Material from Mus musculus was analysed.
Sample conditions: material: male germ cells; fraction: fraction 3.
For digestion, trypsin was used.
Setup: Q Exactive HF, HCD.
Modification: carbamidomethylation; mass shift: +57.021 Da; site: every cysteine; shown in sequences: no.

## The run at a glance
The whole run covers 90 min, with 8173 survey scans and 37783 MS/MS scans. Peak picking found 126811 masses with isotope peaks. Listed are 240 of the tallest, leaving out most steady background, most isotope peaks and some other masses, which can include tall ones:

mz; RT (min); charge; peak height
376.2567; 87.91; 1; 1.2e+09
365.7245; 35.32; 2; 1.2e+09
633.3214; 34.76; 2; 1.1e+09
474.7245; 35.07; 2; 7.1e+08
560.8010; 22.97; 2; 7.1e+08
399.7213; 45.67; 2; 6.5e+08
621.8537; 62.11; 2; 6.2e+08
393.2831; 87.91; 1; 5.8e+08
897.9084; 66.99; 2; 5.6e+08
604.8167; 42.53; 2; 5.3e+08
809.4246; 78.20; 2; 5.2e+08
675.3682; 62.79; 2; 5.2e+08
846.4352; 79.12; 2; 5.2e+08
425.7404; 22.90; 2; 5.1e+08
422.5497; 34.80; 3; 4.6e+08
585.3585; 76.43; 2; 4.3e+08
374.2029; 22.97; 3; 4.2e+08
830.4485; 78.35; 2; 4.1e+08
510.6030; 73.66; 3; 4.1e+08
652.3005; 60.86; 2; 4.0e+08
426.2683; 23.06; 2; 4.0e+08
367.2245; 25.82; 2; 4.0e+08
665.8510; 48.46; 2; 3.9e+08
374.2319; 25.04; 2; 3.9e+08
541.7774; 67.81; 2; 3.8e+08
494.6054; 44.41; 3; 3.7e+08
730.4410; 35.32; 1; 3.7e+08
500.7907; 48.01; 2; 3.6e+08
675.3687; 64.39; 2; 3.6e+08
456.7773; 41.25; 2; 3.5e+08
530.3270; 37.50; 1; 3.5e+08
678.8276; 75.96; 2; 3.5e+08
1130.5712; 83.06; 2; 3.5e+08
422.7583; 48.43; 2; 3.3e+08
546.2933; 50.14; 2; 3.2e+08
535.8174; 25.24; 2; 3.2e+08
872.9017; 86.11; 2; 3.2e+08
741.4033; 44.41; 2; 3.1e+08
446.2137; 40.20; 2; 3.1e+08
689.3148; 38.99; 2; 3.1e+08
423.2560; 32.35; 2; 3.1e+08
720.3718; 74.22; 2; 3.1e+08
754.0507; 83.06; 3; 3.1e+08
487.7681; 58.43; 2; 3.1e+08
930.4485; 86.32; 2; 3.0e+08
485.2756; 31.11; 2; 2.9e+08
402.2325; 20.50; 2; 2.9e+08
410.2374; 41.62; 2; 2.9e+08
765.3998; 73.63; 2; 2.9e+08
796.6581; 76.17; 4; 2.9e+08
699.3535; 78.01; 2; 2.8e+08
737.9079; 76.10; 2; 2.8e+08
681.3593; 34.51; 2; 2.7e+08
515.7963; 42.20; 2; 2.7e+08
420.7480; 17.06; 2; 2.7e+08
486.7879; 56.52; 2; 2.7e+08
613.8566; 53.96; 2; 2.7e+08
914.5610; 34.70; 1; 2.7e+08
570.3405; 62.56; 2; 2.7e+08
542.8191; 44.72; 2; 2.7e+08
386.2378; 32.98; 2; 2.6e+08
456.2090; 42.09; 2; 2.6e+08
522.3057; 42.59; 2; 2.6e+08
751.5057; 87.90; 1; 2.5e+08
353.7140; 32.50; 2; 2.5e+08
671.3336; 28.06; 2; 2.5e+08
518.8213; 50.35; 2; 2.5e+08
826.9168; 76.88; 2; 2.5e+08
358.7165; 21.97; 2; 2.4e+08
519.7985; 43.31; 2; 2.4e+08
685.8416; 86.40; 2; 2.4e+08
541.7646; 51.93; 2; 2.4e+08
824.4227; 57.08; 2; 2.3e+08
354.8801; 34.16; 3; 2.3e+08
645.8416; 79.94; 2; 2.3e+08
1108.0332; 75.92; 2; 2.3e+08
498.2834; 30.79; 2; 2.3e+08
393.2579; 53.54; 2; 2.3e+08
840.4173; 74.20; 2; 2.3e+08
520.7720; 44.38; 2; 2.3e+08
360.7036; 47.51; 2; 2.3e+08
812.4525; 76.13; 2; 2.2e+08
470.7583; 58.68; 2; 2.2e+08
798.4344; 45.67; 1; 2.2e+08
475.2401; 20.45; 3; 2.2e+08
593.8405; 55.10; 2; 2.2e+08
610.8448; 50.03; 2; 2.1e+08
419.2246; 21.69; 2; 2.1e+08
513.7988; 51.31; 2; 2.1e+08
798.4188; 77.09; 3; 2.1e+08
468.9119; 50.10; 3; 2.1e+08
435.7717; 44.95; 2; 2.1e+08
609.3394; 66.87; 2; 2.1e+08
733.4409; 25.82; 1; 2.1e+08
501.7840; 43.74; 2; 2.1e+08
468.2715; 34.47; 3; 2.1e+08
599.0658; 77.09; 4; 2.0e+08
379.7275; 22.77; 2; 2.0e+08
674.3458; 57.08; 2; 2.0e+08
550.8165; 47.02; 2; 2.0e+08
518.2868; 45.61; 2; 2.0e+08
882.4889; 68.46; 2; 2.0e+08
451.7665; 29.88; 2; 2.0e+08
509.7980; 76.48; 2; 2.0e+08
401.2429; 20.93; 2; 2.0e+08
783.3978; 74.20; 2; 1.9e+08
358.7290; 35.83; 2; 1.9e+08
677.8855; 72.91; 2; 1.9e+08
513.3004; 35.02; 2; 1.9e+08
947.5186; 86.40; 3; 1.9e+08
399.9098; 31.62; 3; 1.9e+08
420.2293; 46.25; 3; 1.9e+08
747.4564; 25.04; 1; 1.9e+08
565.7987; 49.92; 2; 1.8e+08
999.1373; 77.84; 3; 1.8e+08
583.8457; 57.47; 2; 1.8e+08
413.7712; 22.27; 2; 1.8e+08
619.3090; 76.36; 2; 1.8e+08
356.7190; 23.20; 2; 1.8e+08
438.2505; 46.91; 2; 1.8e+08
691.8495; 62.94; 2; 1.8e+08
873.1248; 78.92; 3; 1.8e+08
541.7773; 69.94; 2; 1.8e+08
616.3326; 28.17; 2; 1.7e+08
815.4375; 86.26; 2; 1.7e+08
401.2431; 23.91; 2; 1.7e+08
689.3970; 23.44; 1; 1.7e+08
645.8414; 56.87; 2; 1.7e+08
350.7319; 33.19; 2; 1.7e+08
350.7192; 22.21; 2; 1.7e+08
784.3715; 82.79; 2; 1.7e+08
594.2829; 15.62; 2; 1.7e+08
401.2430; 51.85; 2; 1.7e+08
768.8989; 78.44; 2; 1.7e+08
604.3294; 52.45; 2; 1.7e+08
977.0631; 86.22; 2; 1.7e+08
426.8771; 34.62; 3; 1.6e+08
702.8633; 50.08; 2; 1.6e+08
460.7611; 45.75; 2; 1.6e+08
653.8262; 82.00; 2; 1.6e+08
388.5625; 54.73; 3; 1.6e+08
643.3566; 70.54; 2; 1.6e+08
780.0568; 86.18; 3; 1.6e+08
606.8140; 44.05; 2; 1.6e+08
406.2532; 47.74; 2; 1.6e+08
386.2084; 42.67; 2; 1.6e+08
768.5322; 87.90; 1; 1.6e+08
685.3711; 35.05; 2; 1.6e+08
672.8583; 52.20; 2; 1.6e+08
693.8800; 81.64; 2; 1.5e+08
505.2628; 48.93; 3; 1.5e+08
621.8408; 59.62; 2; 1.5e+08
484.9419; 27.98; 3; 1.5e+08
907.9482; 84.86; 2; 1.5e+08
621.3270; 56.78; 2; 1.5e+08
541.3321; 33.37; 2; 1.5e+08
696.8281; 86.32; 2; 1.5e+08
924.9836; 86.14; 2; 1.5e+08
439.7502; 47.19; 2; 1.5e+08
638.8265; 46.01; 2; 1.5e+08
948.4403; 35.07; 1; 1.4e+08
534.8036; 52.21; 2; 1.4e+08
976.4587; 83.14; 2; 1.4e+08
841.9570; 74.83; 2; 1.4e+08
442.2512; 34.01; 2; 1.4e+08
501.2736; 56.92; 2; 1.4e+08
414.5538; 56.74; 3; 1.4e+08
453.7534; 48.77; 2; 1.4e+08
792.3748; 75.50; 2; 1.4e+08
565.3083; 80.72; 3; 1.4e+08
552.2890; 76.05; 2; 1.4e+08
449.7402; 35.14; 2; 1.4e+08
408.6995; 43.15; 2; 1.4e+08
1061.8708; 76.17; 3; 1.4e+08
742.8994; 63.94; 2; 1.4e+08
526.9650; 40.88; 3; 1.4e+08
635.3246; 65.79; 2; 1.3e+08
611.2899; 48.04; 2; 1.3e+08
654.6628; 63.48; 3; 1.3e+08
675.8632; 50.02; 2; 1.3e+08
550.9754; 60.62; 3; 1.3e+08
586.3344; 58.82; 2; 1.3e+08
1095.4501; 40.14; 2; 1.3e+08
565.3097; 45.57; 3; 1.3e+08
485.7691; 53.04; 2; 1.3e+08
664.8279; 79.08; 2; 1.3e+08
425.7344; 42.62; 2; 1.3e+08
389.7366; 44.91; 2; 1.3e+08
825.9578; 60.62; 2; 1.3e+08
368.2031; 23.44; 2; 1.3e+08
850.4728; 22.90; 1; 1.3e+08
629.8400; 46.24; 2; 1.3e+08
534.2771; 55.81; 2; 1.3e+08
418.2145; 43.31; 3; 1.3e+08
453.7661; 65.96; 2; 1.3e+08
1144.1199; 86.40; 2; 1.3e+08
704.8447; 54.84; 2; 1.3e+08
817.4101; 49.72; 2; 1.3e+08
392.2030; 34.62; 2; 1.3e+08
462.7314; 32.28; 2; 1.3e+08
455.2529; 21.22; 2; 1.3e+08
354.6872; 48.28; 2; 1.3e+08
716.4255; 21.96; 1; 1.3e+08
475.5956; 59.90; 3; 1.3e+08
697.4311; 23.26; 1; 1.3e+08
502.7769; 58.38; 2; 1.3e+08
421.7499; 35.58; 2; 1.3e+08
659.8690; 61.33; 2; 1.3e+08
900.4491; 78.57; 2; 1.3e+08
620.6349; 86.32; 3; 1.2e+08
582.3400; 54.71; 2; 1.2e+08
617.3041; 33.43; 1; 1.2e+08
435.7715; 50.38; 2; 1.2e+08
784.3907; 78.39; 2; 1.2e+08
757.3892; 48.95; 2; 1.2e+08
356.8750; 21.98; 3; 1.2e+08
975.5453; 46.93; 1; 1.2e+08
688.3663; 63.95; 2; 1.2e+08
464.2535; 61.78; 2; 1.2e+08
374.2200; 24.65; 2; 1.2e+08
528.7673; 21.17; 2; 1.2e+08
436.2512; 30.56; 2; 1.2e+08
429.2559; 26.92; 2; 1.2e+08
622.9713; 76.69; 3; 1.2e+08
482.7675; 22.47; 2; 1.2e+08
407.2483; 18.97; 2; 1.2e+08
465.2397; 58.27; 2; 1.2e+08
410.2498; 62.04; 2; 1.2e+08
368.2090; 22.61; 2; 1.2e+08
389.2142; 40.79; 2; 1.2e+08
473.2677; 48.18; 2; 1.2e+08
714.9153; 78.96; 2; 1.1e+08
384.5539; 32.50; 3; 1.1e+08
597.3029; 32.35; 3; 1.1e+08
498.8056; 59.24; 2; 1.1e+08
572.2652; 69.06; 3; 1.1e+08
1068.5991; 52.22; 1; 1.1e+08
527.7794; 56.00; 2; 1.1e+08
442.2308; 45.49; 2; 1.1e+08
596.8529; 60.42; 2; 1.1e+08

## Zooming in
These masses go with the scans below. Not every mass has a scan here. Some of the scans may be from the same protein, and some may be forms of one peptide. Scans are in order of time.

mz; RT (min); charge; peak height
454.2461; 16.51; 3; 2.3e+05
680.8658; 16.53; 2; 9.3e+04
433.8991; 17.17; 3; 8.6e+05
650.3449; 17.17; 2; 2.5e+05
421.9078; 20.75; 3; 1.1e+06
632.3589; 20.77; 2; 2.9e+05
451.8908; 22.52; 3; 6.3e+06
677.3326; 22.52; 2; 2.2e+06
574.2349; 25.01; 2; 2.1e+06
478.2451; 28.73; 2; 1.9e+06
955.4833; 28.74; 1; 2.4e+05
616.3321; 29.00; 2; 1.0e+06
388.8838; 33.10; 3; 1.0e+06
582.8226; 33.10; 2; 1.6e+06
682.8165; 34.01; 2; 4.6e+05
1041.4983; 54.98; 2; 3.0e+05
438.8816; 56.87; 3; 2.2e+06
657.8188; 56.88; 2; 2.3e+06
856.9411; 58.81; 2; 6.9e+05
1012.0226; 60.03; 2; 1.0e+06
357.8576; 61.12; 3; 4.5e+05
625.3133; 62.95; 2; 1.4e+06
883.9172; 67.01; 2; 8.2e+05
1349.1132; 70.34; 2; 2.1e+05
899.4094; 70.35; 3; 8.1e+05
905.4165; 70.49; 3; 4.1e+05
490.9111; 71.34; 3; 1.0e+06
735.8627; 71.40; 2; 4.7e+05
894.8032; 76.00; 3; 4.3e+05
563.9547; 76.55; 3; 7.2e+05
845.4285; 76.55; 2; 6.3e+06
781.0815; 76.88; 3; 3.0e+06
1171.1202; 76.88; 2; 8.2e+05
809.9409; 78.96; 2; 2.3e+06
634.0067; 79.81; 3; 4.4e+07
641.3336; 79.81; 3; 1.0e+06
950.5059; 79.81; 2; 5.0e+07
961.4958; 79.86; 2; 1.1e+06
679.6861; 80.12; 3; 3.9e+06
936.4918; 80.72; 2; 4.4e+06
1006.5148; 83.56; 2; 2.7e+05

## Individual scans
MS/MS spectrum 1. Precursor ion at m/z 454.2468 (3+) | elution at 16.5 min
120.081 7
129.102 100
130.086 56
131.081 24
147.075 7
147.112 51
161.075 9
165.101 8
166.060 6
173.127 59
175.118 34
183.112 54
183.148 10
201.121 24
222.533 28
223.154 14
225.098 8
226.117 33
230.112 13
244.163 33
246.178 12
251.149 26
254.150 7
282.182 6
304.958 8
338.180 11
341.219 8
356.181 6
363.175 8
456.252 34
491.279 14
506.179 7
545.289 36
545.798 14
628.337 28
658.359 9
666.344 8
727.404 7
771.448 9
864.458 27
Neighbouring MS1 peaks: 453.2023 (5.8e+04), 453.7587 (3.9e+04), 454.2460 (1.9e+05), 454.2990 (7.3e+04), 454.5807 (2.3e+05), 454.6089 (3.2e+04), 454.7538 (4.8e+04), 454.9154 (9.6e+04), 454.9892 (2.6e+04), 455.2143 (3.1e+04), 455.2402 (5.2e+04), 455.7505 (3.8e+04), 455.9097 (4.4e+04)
Peaks accounted for:
129.102	y1-H2O
130.086	y1-NH3
147.112	y1
173.127	a2
183.112	b2-H2O
201.121	b2
226.117	internal PQ
244.163	a3
246.178	y2
254.150	b3-H2O
363.175	internal PQH
491.279	y5
545.289	y10^2
628.337	y6
727.404	y7
864.458	y8
Candidate: LSAPQHVHGSTVK
Est. probability: 0.99

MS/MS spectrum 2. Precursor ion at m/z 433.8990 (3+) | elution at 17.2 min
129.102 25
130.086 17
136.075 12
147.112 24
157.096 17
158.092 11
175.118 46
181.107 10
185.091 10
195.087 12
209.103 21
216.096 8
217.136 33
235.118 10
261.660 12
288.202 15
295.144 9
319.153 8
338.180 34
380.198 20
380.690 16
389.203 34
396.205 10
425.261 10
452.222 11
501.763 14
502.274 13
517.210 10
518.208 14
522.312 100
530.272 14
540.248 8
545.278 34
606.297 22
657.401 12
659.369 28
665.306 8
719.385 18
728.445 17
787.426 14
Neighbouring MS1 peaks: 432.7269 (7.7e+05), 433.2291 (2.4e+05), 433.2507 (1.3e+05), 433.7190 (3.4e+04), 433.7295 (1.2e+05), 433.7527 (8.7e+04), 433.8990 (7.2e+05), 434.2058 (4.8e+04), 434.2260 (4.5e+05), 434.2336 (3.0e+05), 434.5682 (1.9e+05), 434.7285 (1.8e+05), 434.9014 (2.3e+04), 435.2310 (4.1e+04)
Peaks accounted for:
158.092	y1-NH3
175.118	y1
261.660	y4^2
288.202	y2
380.690	b7-H2O^2
396.205	y10^3
425.261	y3
501.763	y8^2
522.312	y4
545.278	y9^2
659.369	y5
787.426	y6
Candidate: IPSSQQHPHLR
Est. probability: 0.99

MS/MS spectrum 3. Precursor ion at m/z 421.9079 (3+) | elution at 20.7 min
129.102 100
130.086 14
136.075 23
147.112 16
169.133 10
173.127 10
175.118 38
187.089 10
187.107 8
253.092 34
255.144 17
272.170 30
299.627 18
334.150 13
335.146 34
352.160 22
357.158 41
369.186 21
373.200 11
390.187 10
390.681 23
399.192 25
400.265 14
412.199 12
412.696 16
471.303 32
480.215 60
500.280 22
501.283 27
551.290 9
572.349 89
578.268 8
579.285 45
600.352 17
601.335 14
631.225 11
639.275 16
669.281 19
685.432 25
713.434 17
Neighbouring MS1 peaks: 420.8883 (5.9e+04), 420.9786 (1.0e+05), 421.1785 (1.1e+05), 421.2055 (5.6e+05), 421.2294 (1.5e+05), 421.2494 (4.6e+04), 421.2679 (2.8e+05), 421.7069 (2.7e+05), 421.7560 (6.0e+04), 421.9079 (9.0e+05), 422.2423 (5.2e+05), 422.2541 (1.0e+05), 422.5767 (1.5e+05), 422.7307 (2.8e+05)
Peaks accounted for:
175.118	y1
253.092	b2
255.144	y2-NH3
272.170	y2
334.150	b3-H2O
352.160	b3
400.265	y3
471.303	y4
480.215	b4
551.290	a5
572.349	y5
579.285	b5
685.432	y6
Candidate: HDVQVLTAKPR
Est. probability: 0.99

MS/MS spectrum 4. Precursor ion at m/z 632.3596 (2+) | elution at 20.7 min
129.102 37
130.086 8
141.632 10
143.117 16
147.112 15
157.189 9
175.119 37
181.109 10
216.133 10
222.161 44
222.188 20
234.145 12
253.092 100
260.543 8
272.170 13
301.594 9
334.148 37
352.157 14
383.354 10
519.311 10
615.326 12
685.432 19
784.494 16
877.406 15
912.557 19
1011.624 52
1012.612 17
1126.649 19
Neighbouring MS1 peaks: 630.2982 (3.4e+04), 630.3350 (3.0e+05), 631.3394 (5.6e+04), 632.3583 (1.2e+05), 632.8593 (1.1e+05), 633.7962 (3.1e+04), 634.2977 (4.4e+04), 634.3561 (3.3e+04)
Same neutral mass as scan 3, at another charge and at about the same time. Shared peaks include that scan's b2, b3, y1, y2 and y6.
Peaks accounted for:
175.119	y1
253.092	b2
272.170	y2
334.148	b3-H2O
352.157	b3
685.432	y6
784.494	y7
912.557	y8
1011.624	y9
1126.649	y10
Candidate: HDVQVLTAKPR
Est. probability: 0.99

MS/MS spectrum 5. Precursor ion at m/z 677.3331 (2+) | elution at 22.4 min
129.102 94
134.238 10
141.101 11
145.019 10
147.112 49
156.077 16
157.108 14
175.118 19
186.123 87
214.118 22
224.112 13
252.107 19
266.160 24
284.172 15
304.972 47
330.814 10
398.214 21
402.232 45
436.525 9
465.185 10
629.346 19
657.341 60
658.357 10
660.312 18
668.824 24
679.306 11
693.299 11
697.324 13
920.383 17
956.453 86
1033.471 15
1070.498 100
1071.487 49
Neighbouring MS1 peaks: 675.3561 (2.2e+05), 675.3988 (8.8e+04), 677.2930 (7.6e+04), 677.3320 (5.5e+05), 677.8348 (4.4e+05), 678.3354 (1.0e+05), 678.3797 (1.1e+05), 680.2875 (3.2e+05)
Peaks accounted for:
129.102	y1-H2O
147.112	y1
266.160	y2-H2O
284.172	y2
398.214	y3
629.346	a5
657.341	b5
668.824	precursor-NH3^2
679.306	y6-H2O
697.324	y6
956.453	b8
1070.498	b9
Candidate: RWNSLPSDNHK
Est. probability: 0.90

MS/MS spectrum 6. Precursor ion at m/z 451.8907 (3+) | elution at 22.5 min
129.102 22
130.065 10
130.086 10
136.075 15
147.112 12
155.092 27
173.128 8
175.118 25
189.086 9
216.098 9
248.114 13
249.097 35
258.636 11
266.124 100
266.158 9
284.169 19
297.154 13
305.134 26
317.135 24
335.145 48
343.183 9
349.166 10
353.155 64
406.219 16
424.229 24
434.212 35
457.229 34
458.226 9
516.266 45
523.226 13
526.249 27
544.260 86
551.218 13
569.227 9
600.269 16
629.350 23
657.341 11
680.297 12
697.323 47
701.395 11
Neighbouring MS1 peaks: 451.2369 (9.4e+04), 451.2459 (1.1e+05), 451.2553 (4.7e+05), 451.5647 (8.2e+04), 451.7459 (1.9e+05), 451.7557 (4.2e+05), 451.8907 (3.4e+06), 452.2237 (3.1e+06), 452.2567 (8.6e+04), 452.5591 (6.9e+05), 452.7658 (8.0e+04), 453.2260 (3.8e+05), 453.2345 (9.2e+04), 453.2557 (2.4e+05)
Same neutral mass as scan 5, at another charge and at about the same time. Shared peaks include scan 5's b5, y1, y2 and y6.
Peaks accounted for:
129.102	y1-H2O
130.086	y1-NH3
147.112	y1
266.158	y2-H2O
284.169	y2
343.183	b2
349.166	y6^2
457.229	b3
516.266	a4
526.249	b4-H2O
544.260	b4
551.218	internal PSDNH
600.269	y5
629.350	a5
657.341	b5
680.297	y6-NH3
697.323	y6
Candidate: RWNSLPSDNHK
Est. probability: 0.99

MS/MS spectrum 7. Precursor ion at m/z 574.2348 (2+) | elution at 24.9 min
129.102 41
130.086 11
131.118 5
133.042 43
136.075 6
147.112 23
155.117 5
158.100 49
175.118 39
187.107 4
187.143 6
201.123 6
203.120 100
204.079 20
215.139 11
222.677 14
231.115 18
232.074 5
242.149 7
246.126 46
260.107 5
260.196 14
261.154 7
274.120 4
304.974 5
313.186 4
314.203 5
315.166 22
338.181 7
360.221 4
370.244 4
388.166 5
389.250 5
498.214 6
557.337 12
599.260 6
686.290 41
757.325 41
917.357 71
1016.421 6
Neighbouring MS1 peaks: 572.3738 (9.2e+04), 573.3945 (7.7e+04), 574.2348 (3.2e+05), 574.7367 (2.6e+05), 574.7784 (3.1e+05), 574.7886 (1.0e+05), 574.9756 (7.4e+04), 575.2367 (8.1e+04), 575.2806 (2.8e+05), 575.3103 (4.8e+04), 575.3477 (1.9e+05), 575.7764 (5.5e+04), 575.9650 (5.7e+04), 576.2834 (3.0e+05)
Peaks accounted for:
133.042	C(cam) immonium
136.075	Y immonium
175.118	y1
203.120	a2
204.079	internal CA-CO
231.115	b2
232.074	internal CA
260.107	internal VC
338.181	y2
498.214	y3
599.260	y4
686.290	y5
757.325	y6
917.357	y7
1016.421	y8
Candidate: MVCASTCYR
Est. probability: 0.99

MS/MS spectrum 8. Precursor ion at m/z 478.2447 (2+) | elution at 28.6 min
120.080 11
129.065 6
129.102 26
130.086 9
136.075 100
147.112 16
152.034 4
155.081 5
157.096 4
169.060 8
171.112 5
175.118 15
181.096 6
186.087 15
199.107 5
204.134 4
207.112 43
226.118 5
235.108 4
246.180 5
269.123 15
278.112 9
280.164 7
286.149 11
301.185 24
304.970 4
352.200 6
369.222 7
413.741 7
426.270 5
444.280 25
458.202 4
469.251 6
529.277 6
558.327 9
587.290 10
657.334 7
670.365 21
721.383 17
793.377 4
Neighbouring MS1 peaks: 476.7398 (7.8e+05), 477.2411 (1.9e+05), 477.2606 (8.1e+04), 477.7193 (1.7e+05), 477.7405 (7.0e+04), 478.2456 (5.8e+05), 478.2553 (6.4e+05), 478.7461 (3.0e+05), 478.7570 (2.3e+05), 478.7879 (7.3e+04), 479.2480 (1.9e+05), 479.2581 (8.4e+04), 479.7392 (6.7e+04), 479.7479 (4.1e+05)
Peaks accounted for:
129.102	y1-H2O
130.086	y1-NH3
136.075	Y immonium
147.112	y1
171.112	internal PT-CO
181.096	internal PT-H2O
199.107	internal PT
207.112	a2
235.108	b2
246.180	y2
278.112	internal YN
426.270	y4-H2O
444.280	y4
558.327	y5
721.383	y6
Candidate: AYYNPTVK
Est. probability: 0.99

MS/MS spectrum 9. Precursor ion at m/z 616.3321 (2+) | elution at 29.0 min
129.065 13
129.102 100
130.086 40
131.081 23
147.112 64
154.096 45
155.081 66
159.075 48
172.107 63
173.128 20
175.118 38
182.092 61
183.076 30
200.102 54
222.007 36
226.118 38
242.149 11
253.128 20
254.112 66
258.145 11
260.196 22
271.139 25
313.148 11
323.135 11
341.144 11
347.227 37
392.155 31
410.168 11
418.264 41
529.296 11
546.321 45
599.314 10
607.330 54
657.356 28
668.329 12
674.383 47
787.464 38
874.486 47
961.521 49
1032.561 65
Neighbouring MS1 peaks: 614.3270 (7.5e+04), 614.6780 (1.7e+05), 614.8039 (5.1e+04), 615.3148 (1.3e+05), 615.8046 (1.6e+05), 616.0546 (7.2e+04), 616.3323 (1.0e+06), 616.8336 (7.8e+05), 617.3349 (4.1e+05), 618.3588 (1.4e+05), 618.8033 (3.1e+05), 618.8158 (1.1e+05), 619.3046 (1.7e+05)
Peaks accounted for:
129.102	y1-H2O
130.086	y1-NH3
131.081	internal AS-CO
147.112	y1
159.075	internal AS
172.107	a2
182.092	b2-H2O
183.076	b2-NH3
200.102	b2
242.149	internal LQ
253.128	b3-H2O
254.112	b3-NH3
260.196	y2
271.139	b3
341.144	b4-NH3
347.227	y3
418.264	y4
529.296	y5-NH3
546.321	y5
607.330	precursor-H2O^2
657.356	y6-NH3
668.329	b7-H2O
674.383	y6
787.464	y7
874.486	y8
961.521	y9
1032.561	y10
Candidate: QAASSLQQASLK
Est. probability: 0.99

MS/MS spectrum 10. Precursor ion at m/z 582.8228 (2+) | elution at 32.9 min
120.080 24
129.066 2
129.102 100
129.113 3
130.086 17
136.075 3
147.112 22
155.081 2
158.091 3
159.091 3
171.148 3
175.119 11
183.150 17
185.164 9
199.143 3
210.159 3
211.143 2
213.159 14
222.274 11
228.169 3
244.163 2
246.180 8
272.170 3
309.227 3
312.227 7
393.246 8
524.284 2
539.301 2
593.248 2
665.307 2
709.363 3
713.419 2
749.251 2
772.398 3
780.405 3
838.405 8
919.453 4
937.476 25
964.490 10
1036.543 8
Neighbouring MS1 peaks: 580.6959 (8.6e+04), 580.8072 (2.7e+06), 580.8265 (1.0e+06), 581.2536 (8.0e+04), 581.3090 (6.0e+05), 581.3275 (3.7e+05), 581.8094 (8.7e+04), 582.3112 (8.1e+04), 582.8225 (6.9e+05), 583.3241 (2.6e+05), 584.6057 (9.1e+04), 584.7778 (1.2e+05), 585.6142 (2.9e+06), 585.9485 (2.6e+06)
Peaks accounted for:
120.080	F immonium
129.102	y1-H2O
130.086	y1-NH3
147.112	y1
210.159	b2-H2O
211.143	b2-NH3
228.169	b2
246.180	y2
309.227	b3-H2O
393.246	y3
524.284	y4
709.363	y6
772.398	b7
838.405	y7
937.476	y8
1036.543	y9
Candidate: KVVEQGMFVK
Est. probability: 0.99

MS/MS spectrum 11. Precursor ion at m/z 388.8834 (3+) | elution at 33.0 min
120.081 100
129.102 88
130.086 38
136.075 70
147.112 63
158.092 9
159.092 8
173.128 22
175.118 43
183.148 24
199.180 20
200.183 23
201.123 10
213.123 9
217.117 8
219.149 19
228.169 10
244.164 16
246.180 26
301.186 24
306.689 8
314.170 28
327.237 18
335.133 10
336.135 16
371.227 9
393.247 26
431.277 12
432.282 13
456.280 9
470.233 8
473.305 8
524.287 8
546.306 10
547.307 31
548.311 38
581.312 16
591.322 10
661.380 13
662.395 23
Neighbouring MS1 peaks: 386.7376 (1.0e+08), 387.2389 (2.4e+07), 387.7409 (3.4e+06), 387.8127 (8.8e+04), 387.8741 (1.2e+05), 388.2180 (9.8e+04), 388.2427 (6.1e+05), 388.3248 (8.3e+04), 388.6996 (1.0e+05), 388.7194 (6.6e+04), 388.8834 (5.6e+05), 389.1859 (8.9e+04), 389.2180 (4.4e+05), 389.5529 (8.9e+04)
Same neutral mass as scan 10, in a different charge state and at about the same time. Recurring here: scan 10's b2, y1, y2, y3 and y4.
Peaks accounted for:
120.081	F immonium
129.102	y1-H2O
130.086	y1-NH3
147.112	y1
228.169	b2
246.180	y2
327.237	b3
336.135	internal GMF
393.247	y3
456.280	b4
524.287	y4
581.312	y5
Candidate: KVVEQGMFVK
Est. probability: 0.99

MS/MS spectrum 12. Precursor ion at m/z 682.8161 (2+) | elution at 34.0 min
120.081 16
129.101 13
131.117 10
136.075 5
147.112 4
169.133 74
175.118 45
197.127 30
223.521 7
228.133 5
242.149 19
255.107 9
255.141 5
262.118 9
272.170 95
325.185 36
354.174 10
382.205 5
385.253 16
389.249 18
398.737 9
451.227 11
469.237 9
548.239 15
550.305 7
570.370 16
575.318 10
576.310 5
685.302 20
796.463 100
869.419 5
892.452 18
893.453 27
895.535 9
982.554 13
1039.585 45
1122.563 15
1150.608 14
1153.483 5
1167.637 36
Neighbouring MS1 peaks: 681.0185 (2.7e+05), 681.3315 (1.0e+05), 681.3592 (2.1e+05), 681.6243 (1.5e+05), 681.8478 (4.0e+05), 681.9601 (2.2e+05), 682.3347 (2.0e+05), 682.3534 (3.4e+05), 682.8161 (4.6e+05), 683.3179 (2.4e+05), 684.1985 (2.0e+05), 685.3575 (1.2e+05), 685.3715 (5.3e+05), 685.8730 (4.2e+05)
Peaks accounted for:
120.081	F immonium
175.118	y1
262.118	b2
548.239	y5
685.302	y6
869.419	y8
Candidate: FNSFAIHGSNDR
Est. probability: 0.90

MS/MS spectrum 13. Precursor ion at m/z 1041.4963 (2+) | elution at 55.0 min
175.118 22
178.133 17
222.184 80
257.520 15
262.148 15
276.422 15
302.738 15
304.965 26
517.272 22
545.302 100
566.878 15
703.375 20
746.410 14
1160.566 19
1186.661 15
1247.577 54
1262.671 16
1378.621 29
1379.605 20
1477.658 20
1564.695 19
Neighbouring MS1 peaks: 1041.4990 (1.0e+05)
Peaks accounted for:
175.118	y1
262.148	y2
517.272	b5
545.302	y5
703.375	b7
1247.577	y12
1378.621	y13
1564.695	y15
Candidate: KGSMISVMSSEGNIDSPVSR picked at isotope +1
Est. probability: 0.90

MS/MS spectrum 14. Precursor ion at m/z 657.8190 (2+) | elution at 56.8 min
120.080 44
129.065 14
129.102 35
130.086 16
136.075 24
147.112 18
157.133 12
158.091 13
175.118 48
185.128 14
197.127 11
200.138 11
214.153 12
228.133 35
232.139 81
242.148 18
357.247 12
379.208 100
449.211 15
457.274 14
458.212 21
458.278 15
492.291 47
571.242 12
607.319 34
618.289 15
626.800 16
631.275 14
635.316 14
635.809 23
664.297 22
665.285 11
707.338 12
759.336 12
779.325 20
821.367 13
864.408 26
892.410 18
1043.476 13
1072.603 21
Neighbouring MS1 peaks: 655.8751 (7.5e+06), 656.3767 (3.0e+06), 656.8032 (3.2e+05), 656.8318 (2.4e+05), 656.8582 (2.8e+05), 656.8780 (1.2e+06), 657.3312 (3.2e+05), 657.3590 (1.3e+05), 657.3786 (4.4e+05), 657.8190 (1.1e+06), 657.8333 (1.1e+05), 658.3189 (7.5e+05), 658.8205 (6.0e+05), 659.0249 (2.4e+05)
Peaks accounted for:
120.080	F immonium
158.091	y1-NH3
175.118	y1
200.138	a2
228.133	b2
232.139	y2
379.208	y3
492.291	y4
631.275	y5
759.336	y6
Candidate: VQQTVQDLFGR and an aluminium ion in place of three protons (+23.958 Da), position not fixed by the fragments
Est. probability: 0.90

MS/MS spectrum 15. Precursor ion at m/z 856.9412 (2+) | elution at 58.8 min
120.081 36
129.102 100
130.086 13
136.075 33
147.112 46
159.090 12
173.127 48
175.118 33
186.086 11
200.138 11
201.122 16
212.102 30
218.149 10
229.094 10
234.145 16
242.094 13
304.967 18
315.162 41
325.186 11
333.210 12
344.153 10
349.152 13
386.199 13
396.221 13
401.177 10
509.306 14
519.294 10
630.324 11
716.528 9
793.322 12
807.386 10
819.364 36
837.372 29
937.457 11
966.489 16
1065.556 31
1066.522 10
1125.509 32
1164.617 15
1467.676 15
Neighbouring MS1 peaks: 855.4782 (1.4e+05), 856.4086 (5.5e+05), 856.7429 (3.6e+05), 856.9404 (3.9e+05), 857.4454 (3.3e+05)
Peaks accounted for:
120.081	F immonium
129.102	y1-H2O
130.086	y1-NH3
136.075	Y immonium
147.112	y1
173.127	a2
200.138	y2-H2O
201.122	b2
218.149	y2
315.162	b3
349.152	internal NAY
386.199	b4
630.324	b6-H2O
966.489	y9
1065.556	y10
1164.617	y11
Candidate: SINAYVVFKDESAAAK
Est. probability: 0.99

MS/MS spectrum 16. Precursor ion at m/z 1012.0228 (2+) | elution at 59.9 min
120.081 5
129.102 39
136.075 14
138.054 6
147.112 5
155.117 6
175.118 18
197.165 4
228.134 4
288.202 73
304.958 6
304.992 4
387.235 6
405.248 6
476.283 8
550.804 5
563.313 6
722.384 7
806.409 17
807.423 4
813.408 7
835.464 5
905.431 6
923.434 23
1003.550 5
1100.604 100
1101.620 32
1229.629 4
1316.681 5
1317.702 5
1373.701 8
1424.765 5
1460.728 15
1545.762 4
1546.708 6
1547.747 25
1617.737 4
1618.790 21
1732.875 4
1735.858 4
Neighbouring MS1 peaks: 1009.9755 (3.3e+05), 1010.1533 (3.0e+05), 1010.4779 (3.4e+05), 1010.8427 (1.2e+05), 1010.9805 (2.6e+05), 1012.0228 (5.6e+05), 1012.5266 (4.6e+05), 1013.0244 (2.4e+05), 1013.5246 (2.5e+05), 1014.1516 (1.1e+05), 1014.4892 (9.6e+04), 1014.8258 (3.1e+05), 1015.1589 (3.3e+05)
Peaks accounted for:
136.075	Y immonium
175.118	y1
288.202	y2
387.235	b3-H2O
405.248	b3
476.283	b4
550.804	y10^2
563.313	b5
722.384	y6
835.464	y7
905.431	b9-H2O
923.434	b9
1003.550	y9
1100.604	y10
1229.629	y11
1316.681	y12
1373.701	y13
1460.728	y14
1547.747	y15
1618.790	y16
1735.858	b17
Candidate: KYIASSGSEPPALGYVDIR
Est. probability: 0.99

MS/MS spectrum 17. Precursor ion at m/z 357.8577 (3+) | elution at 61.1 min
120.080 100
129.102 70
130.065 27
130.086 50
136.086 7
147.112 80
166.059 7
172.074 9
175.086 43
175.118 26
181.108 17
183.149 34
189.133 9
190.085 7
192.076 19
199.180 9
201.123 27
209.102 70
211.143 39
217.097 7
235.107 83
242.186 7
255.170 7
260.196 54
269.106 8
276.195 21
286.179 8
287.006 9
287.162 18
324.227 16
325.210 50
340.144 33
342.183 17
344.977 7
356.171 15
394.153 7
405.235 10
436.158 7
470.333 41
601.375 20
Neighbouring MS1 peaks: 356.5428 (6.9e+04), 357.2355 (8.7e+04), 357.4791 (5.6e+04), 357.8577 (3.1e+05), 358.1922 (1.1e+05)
Peaks accounted for:
120.080	F immonium
129.102	y1-H2O
130.086	y1-NH3
147.112	y1
181.108	internal AH-CO
183.149	internal PL-CO
209.102	internal AH
211.143	internal PL
235.107	a2
242.186	y2-H2O
260.196	y2
269.106	internal HM
324.227	internal PLL
340.144	internal AHM
342.183	internal MPL
356.171	internal FAH
405.235	y7^2
470.333	y4
601.375	y5
Candidate: DFAHMPLLK
Est. probability: 0.99

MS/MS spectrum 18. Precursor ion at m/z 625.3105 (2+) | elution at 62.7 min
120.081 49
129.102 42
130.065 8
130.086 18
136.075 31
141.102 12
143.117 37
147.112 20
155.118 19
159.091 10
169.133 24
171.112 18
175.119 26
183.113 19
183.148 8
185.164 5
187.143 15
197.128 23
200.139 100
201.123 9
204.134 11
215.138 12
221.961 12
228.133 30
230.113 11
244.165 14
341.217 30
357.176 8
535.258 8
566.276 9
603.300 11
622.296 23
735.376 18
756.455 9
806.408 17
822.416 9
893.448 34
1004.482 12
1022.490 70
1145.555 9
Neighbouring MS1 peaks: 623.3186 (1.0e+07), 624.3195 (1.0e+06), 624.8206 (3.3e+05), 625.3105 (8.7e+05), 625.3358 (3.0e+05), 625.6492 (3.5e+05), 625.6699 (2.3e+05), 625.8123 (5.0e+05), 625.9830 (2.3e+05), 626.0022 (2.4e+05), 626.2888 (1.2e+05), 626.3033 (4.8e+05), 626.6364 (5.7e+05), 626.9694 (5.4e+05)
Peaks accounted for:
175.119	y1
183.113	internal LS-H2O
200.139	a2
201.123	internal LS
228.133	b2
357.176	b3
535.258	y4
622.296	y5
735.376	y6
806.408	y7
893.448	y8
1004.482	y9-H2O
1022.490	y9
Candidate: NIESALSCLSR
Est. probability: 0.99

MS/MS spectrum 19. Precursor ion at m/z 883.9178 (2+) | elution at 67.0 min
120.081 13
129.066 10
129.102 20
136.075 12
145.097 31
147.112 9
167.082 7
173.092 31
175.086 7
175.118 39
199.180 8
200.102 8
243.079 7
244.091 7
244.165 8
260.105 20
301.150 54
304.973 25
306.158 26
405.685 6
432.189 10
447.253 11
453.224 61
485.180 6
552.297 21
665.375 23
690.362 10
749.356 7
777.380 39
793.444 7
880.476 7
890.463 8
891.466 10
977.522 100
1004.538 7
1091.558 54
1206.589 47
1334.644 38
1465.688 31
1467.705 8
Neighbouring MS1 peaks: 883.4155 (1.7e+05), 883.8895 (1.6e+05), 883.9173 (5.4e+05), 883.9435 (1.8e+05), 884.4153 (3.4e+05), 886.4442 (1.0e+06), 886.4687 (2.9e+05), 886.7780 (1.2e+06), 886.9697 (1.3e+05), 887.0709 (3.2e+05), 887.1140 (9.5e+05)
Peaks accounted for:
120.081	F immonium
145.097	a2
173.092	b2
175.118	y1
200.102	internal AQ
244.091	internal QD
260.105	internal QM
301.150	b3
306.158	y2
432.189	b4
453.224	y3
552.297	y4
665.375	y5
793.444	y6
880.476	y7
977.522	y8
1091.558	y9
1206.589	y10
1334.644	y11
1465.688	y12
Candidate: TAQMQDNPSQLVFMR picked at isotope +1
Est. probability: 0.99

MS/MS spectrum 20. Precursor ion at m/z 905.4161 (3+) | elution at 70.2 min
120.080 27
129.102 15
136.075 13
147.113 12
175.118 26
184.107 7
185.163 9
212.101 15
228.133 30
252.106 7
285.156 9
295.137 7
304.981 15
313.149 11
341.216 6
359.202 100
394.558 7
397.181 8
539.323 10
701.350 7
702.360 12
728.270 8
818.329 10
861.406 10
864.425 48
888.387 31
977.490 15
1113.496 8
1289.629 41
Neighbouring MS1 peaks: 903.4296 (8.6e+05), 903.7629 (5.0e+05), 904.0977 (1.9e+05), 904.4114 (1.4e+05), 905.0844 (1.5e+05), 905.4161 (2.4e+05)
Peaks accounted for:
120.080	F immonium
136.075	Y immonium
175.118	y1
184.107	internal PN-CO
212.101	internal PN
228.133	b3
285.156	y5-H2O^2
295.137	internal TPN-H2O
313.149	internal TPN
359.202	y3
397.181	internal PNAN
701.350	y6
702.360	y12^2
864.425	y7
977.490	y8
1289.629	y11
Candidate: GAVFEGCGM[+15.9949]TPNANPSQIYNIDPSR picked at isotope +3
Est. probability: 0.80

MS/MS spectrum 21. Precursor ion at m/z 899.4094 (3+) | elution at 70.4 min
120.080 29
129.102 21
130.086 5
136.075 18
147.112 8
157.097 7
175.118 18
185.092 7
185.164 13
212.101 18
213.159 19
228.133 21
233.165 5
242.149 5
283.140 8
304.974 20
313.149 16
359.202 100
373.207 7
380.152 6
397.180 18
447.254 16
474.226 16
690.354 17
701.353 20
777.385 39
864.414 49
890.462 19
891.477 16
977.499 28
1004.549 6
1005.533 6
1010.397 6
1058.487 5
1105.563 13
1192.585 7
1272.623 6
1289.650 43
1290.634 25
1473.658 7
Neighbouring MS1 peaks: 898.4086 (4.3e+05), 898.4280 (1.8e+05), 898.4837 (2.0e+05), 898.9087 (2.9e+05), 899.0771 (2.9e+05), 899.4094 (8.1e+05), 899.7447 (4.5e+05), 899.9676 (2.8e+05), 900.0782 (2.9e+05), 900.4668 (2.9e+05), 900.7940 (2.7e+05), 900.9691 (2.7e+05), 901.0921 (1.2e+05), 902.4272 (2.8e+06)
Peaks accounted for:
120.080	F immonium
136.075	Y immonium
157.097	internal PS-CO
175.118	y1
185.092	internal PS
212.101	internal PN
228.133	b3
242.149	internal QI
283.140	internal PNA
313.149	internal TPN
359.202	y3
397.180	internal PNAN
474.226	y4
701.353	y6
864.414	y7
977.499	y8
1010.397	b10
1105.563	y9
1192.585	y10
1272.623	y11-NH3
1289.650	y11
Candidate: GAVFEGCGMTPNANPSQIYNIDPSR picked at isotope +1
Est. probability: 0.90

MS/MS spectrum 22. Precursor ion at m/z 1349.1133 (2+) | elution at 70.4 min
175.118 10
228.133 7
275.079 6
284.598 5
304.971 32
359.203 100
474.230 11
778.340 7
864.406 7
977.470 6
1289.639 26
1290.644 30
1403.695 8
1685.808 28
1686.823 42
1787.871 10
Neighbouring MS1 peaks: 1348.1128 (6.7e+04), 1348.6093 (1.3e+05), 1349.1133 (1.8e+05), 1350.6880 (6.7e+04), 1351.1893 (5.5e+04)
Peaks accounted for:
175.118	y1
228.133	b3
275.079	internal GCG
359.203	y3
474.230	y4
864.406	y7
1289.639	y11
1290.644	y11 isotope
1403.695	y12
1685.808	y15
1686.823	y15 isotope
Candidate: GAVFEGCGMTPNANPSQIYNIDPSR picked at isotope +2
Est. probability: 0.90

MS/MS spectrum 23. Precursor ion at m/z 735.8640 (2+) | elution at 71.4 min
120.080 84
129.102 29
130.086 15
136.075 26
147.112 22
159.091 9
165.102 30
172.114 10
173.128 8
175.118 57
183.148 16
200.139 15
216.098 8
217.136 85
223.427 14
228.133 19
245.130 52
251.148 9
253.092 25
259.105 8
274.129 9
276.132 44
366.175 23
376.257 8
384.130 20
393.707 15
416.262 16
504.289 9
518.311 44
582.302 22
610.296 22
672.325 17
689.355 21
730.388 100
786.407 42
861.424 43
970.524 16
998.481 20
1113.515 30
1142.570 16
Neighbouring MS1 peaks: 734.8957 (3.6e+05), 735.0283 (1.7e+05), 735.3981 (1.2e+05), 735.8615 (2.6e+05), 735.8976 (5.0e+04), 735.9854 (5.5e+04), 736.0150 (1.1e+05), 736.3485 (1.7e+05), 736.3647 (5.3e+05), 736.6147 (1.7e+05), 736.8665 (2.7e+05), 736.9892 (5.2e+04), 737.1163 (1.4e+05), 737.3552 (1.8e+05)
Peaks accounted for:
175.118	y1
217.136	a2
245.130	b2
253.092	internal DH
366.175	internal IDH
384.130	internal DHM
518.311	y4
582.302	a5
610.296	b5
730.388	y6
861.424	y7
998.481	y8
1113.515	y9
Candidate: MLIDHMPDVMIR
Est. probability: 0.99

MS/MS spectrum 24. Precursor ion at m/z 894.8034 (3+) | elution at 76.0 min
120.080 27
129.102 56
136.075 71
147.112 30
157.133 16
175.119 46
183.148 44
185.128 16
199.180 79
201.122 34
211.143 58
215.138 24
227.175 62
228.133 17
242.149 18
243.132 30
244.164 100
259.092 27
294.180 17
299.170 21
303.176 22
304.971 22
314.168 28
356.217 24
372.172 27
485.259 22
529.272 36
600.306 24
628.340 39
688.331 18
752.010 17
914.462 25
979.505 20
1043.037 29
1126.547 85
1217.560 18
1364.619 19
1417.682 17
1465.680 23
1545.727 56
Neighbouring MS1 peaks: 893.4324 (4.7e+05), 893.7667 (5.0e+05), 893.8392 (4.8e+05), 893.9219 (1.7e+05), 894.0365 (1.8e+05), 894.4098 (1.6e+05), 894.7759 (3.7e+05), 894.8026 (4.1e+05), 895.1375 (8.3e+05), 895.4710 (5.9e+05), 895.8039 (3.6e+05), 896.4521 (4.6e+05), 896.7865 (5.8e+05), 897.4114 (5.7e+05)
Peaks accounted for:
136.075	Y immonium
175.119	y1
199.180	a2
227.175	b2
242.149	internal LGA
299.170	internal NIA
303.176	y2
356.217	b3
485.259	b4
529.272	y4
600.306	y5
914.462	y8
1043.037	y19^2
1126.547	y10
Candidate: LLEELGAGLIQQYKPDSNIAPEQR
Est. probability: 0.90

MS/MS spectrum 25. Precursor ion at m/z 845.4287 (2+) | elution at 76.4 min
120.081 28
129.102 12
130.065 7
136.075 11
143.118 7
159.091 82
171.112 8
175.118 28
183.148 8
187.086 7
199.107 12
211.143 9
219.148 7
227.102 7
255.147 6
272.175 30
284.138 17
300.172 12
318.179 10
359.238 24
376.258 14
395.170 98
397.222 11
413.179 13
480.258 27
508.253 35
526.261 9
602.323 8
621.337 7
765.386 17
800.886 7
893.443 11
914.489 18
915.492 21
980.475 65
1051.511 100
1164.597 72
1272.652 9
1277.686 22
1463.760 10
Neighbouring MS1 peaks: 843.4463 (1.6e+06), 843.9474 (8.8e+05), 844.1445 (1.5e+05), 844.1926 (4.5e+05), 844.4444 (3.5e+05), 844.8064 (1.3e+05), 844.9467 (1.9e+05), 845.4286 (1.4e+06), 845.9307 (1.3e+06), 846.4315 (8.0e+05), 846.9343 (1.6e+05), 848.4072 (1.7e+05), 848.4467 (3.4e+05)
Peaks accounted for:
136.075	Y immonium
159.091	W immonium
175.118	y1
199.107	a2
227.102	b2
272.175	internal WL-CO
284.138	internal PW
300.172	internal WL
359.238	y3
395.170	b3-H2O
397.222	internal PWL
413.179	b3
508.253	b4-H2O
526.261	b4
602.323	y5
621.337	b5-H2O
765.386	y6
893.443	y7
980.475	y8
1051.511	y9
1164.597	y10
1277.686	y11
1463.760	y12
Candidate: EPWLLASQYQDAIR
Est. probability: 0.99

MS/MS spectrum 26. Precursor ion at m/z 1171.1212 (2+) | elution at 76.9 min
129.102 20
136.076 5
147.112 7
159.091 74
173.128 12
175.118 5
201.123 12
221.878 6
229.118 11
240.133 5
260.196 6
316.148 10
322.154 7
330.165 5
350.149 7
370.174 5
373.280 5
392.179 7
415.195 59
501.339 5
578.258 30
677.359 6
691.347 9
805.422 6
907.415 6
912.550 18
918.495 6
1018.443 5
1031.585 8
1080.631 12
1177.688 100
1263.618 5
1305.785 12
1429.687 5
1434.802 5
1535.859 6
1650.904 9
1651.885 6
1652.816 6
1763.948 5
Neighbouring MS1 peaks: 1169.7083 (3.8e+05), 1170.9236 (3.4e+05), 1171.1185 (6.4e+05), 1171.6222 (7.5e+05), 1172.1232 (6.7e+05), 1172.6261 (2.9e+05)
Peaks accounted for:
129.102	y1-H2O
136.076	Y immonium
147.112	y1
159.091	W immonium
201.123	a2
229.118	b2
260.196	y2
322.154	internal WY-CO
330.165	internal LDT
350.149	internal WY
373.280	y3
392.179	internal YLD
415.195	b3
501.339	y4
578.258	b4
691.347	b5
907.415	b7
912.550	y8
1018.443	b8-H2O
1080.631	y10
1177.688	y11
1305.785	y12
1429.687	b12
1535.859	y14
1650.904	y15
Candidate: DLWYLDTEKPPAPSQVQLIK
Est. probability: 0.99

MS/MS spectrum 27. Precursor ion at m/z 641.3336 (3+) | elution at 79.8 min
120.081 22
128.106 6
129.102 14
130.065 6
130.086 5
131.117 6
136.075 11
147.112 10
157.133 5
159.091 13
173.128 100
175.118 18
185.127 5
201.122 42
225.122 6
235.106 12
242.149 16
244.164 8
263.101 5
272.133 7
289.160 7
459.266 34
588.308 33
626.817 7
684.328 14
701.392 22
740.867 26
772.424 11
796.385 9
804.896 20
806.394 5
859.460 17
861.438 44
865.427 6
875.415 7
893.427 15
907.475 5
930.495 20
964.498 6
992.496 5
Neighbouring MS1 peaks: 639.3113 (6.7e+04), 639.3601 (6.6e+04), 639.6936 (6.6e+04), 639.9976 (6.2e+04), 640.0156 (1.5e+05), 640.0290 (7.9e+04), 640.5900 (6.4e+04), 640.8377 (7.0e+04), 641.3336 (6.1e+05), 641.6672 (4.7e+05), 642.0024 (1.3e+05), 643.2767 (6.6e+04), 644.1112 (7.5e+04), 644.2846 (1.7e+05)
Peaks accounted for:
157.133	internal AL-CO
173.128	a2
175.118	y1
185.127	internal AL
201.122	b2
242.149	internal LQ
272.133	y2-NH3
289.160	y2
459.266	y4
588.308	y5
684.328	y13^2
701.392	y6
740.867	y14^2
772.424	y7
796.385	y15-NH3^2
804.896	y15^2
806.394	b7
859.460	y8
861.438	y16^2
875.415	b8-H2O
893.427	b8
930.495	y9
964.498	a9
992.496	b9
Candidate: TVLQIDNSVASALEGINR and a sodium ion in place of a proton (+21.982 Da), position not fixed by the fragments
Est. probability: 0.90

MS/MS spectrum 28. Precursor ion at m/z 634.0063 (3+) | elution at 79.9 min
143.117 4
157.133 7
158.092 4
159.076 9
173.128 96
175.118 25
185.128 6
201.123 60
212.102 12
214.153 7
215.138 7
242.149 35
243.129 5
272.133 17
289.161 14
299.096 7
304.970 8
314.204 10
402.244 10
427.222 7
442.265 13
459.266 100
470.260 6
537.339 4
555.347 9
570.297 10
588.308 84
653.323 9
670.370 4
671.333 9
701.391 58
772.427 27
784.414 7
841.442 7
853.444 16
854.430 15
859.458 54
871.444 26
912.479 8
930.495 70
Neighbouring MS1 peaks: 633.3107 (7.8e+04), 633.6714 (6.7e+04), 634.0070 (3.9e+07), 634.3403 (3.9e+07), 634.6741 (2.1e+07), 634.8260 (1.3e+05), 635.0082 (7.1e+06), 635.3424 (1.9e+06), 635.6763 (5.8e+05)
Against scan 27, the neutral mass is about 21.98 Da lighter. Recurring here: scan 27's y1, y2, y4, y5, y6, y7, y8 and y9. Moved by the same mass: that scan's b7 to 784.414, b8 to 871.444.
Peaks accounted for:
157.133	internal AL-CO
158.092	y1-NH3
159.076	internal AS
173.128	a2
175.118	y1
185.128	internal AL
201.123	b2
214.153	internal LQ-CO
242.149	internal LQ
272.133	y2-NH3
289.161	y2
314.204	b3
402.244	y3
442.265	b4
459.266	y4
470.260	internal LQID
537.339	b5-H2O
555.347	b5
570.297	y5-H2O
588.308	y5
670.370	b6
701.391	y6
772.427	y7
784.414	b7
841.442	y8-H2O
853.444	b8-H2O
854.430	b8-NH3
859.458	y8
871.444	b8
912.479	y9-H2O
930.495	y9
Candidate: TVLQIDNSVASALEGINR
Est. probability: 0.99

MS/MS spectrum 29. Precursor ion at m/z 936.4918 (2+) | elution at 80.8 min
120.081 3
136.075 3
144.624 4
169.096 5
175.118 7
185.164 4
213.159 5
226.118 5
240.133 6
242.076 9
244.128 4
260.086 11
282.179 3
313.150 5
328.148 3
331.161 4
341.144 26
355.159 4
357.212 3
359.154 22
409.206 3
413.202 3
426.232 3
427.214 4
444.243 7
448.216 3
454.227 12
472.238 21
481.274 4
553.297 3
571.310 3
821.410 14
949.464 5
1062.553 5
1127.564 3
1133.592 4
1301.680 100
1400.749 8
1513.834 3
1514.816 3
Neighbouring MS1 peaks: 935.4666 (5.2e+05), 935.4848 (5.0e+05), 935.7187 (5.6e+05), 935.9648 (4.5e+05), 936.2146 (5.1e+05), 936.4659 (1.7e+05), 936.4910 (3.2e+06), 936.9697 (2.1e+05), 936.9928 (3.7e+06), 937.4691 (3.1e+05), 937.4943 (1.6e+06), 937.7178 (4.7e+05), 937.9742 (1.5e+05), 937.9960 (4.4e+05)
Peaks accounted for:
136.075	Y immonium
169.096	internal PA
175.118	y1
185.164	internal VL-CO
213.159	internal VL
226.118	internal QP
240.133	internal PAA
242.076	b3-H2O
244.128	internal GSV
260.086	b3
331.161	a4
341.144	b4-H2O
357.212	internal GSVL
359.154	b4
444.243	a5
448.216	y4
454.227	b5-H2O
472.238	b5
481.274	internal PAALQ
553.297	b6-H2O
571.310	b6
821.410	y7
949.464	y8
1062.553	y9
1133.592	y10
1301.680	y12
1400.749	y13
1513.834	y14
Candidate: DGSVLVPAALQPYLGTDR
Est. probability: 0.99

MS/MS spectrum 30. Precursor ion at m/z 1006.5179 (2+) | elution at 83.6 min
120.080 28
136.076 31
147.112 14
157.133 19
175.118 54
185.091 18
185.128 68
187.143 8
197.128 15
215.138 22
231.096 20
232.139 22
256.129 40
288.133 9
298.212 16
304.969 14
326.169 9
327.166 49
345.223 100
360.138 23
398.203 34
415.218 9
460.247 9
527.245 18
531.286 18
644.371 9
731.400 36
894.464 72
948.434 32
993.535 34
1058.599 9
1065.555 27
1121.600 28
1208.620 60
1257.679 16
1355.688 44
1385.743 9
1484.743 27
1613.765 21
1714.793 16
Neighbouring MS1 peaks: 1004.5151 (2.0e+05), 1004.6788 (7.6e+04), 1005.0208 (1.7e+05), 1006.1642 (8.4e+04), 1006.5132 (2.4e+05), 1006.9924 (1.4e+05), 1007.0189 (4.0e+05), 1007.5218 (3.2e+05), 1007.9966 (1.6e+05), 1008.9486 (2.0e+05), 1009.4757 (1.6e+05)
Peaks accounted for:
120.080	F immonium
136.076	Y immonium
157.133	a2
175.118	y1
185.128	b2
187.143	internal LT-CO
197.128	internal LT-H2O
215.138	internal LT
231.096	internal TE
298.212	b3
345.223	y3
360.138	internal TEE
415.218	internal ALTE
460.247	y4
531.286	y5
644.371	y6
731.400	y7
894.464	y8
993.535	y9
1121.600	y10
1208.620	y11
1355.688	y12
1484.743	y13
1613.765	y14
Candidate: IALTEEFSQVYSLADGIR
Est. probability: 0.99

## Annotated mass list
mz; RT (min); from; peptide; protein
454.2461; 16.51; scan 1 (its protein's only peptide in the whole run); LSAPQHVHGSTVK; Zcchc2 (rests on one peptide)
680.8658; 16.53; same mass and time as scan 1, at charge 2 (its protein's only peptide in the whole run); LSAPQHVHGSTVK; Zcchc2 (rests on one peptide)
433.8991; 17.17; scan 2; IPSSQQHPHLR; Nf1
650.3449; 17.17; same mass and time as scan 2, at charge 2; IPSSQQHPHLR; Nf1
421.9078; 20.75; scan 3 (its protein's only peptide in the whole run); HDVQVLTAKPR; Cspg4 (rests on one peptide)
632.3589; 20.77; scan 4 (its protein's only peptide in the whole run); HDVQVLTAKPR; Cspg4 (rests on one peptide)
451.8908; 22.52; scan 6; RWNSLPSDNHK; Tomm34
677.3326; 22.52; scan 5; RWNSLPSDNHK; Tomm34
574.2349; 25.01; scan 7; MVCASTCYR; Sars2
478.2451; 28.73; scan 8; AYYNPTVK; Adam17
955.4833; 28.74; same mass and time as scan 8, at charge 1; AYYNPTVK; Adam17
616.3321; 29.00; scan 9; QAASSLQQASLK; Hspa9
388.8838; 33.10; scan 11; KVVEQGMFVK; Usp15
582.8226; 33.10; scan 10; KVVEQGMFVK; Usp15
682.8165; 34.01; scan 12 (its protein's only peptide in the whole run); FNSFAIHGSNDR; D3Ertd751e (rests on one peptide)
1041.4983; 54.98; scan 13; KGSMISVMSSEGNIDSPVSR picked at isotope +1; Nf1
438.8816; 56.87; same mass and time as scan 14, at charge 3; VQQTVQDLFGR, carrying an aluminium ion in place of three protons (+23.958 Da) at an undetermined site; Hspa9
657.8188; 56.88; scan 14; VQQTVQDLFGR plus an aluminium ion in place of three protons (+23.958 Da), site not determined; Hspa9
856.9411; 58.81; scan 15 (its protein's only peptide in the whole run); SINAYVVFKDESAAAK; Rbm34 (rests on one peptide)
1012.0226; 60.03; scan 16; KYIASSGSEPPALGYVDIR; Jade1
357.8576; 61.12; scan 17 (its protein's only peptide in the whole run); DFAHMPLLK; Cyp27a1 (rests on one peptide)
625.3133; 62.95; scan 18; NIESALSCLSR; Ddx24
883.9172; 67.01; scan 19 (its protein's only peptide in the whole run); TAQMQDNPSQLVFMR picked at isotope +1; Hcfc2 (rests on one peptide)
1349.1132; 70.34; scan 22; GAVFEGCGMTPNANPSQIYNIDPSR picked at isotope +2; Sars2
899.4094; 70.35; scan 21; GAVFEGCGMTPNANPSQIYNIDPSR picked at isotope +1; Sars2
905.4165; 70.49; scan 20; GAVFEGCGM[+15.9949]TPNANPSQIYNIDPSR picked at isotope +3 (uncertain); Sars2, if the peptide is right
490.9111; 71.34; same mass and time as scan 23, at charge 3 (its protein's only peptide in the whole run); MLIDHMPDVMIR; Daglb (rests on one peptide)
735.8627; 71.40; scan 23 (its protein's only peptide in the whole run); MLIDHMPDVMIR; Daglb (rests on one peptide)
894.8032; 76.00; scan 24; LLEELGAGLIQQYKPDSNIAPEQR; Heatr6
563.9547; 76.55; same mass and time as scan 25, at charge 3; EPWLLASQYQDAIR; Ganab
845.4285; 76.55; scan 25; EPWLLASQYQDAIR; Ganab
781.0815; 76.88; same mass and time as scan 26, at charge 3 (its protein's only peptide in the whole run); DLWYLDTEKPPAPSQVQLIK; Hcfc2 (rests on one peptide)
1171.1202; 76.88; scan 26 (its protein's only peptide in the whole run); DLWYLDTEKPPAPSQVQLIK; Hcfc2 (rests on one peptide)
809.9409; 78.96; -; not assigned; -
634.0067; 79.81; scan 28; TVLQIDNSVASALEGINR; Tomm34
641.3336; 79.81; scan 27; TVLQIDNSVASALEGINR and a sodium ion in place of a proton (+21.982 Da), position not fixed by the fragments; Tomm34
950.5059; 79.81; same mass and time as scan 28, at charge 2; TVLQIDNSVASALEGINR; Tomm34
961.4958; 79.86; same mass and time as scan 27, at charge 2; TVLQIDNSVASALEGINR with a sodium ion in place of a proton (+21.982 Da) (unlocalised); Tomm34
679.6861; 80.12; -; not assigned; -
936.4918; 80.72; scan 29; DGSVLVPAALQPYLGTDR; Sars2
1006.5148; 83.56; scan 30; IALTEEFSQVYSLADGIR; Zzef1

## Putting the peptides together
- Scans 2 and 13: 2 peptides of Neurofibromin (Nf1, Q04690). These scans cover residues 876-895 and 2586-2596 of its 2841 residues.
- Scans 5, 6, 27 and 28: 2 peptides of Mitochondrial import receptor subunit TOM34 (Tomm34, Q9CYG7). These scans cover residues 110-127 and 157-167 of its 309 residues.
- Scans 7, 21, 22 and 29: 3 peptides of Serine--tRNA ligase, mitochondrial (Sars2, Q9JJL8). These scans cover residues 266-290, 322-330 and 472-489 of its 518 residues. Scan 20 may belong here too.
- Scans 9 and 14: 2 peptides of Stress-70 protein, mitochondrial (Hspa9, P38647). These scans cover residues 395-405 and 635-646 of its 679 residues.
- Scans 19 and 26: 2 peptides of Host cell factor 2 (Hcfc2, Q9D968). These scans cover residues 348-367 and 647-661 of its 722 residues.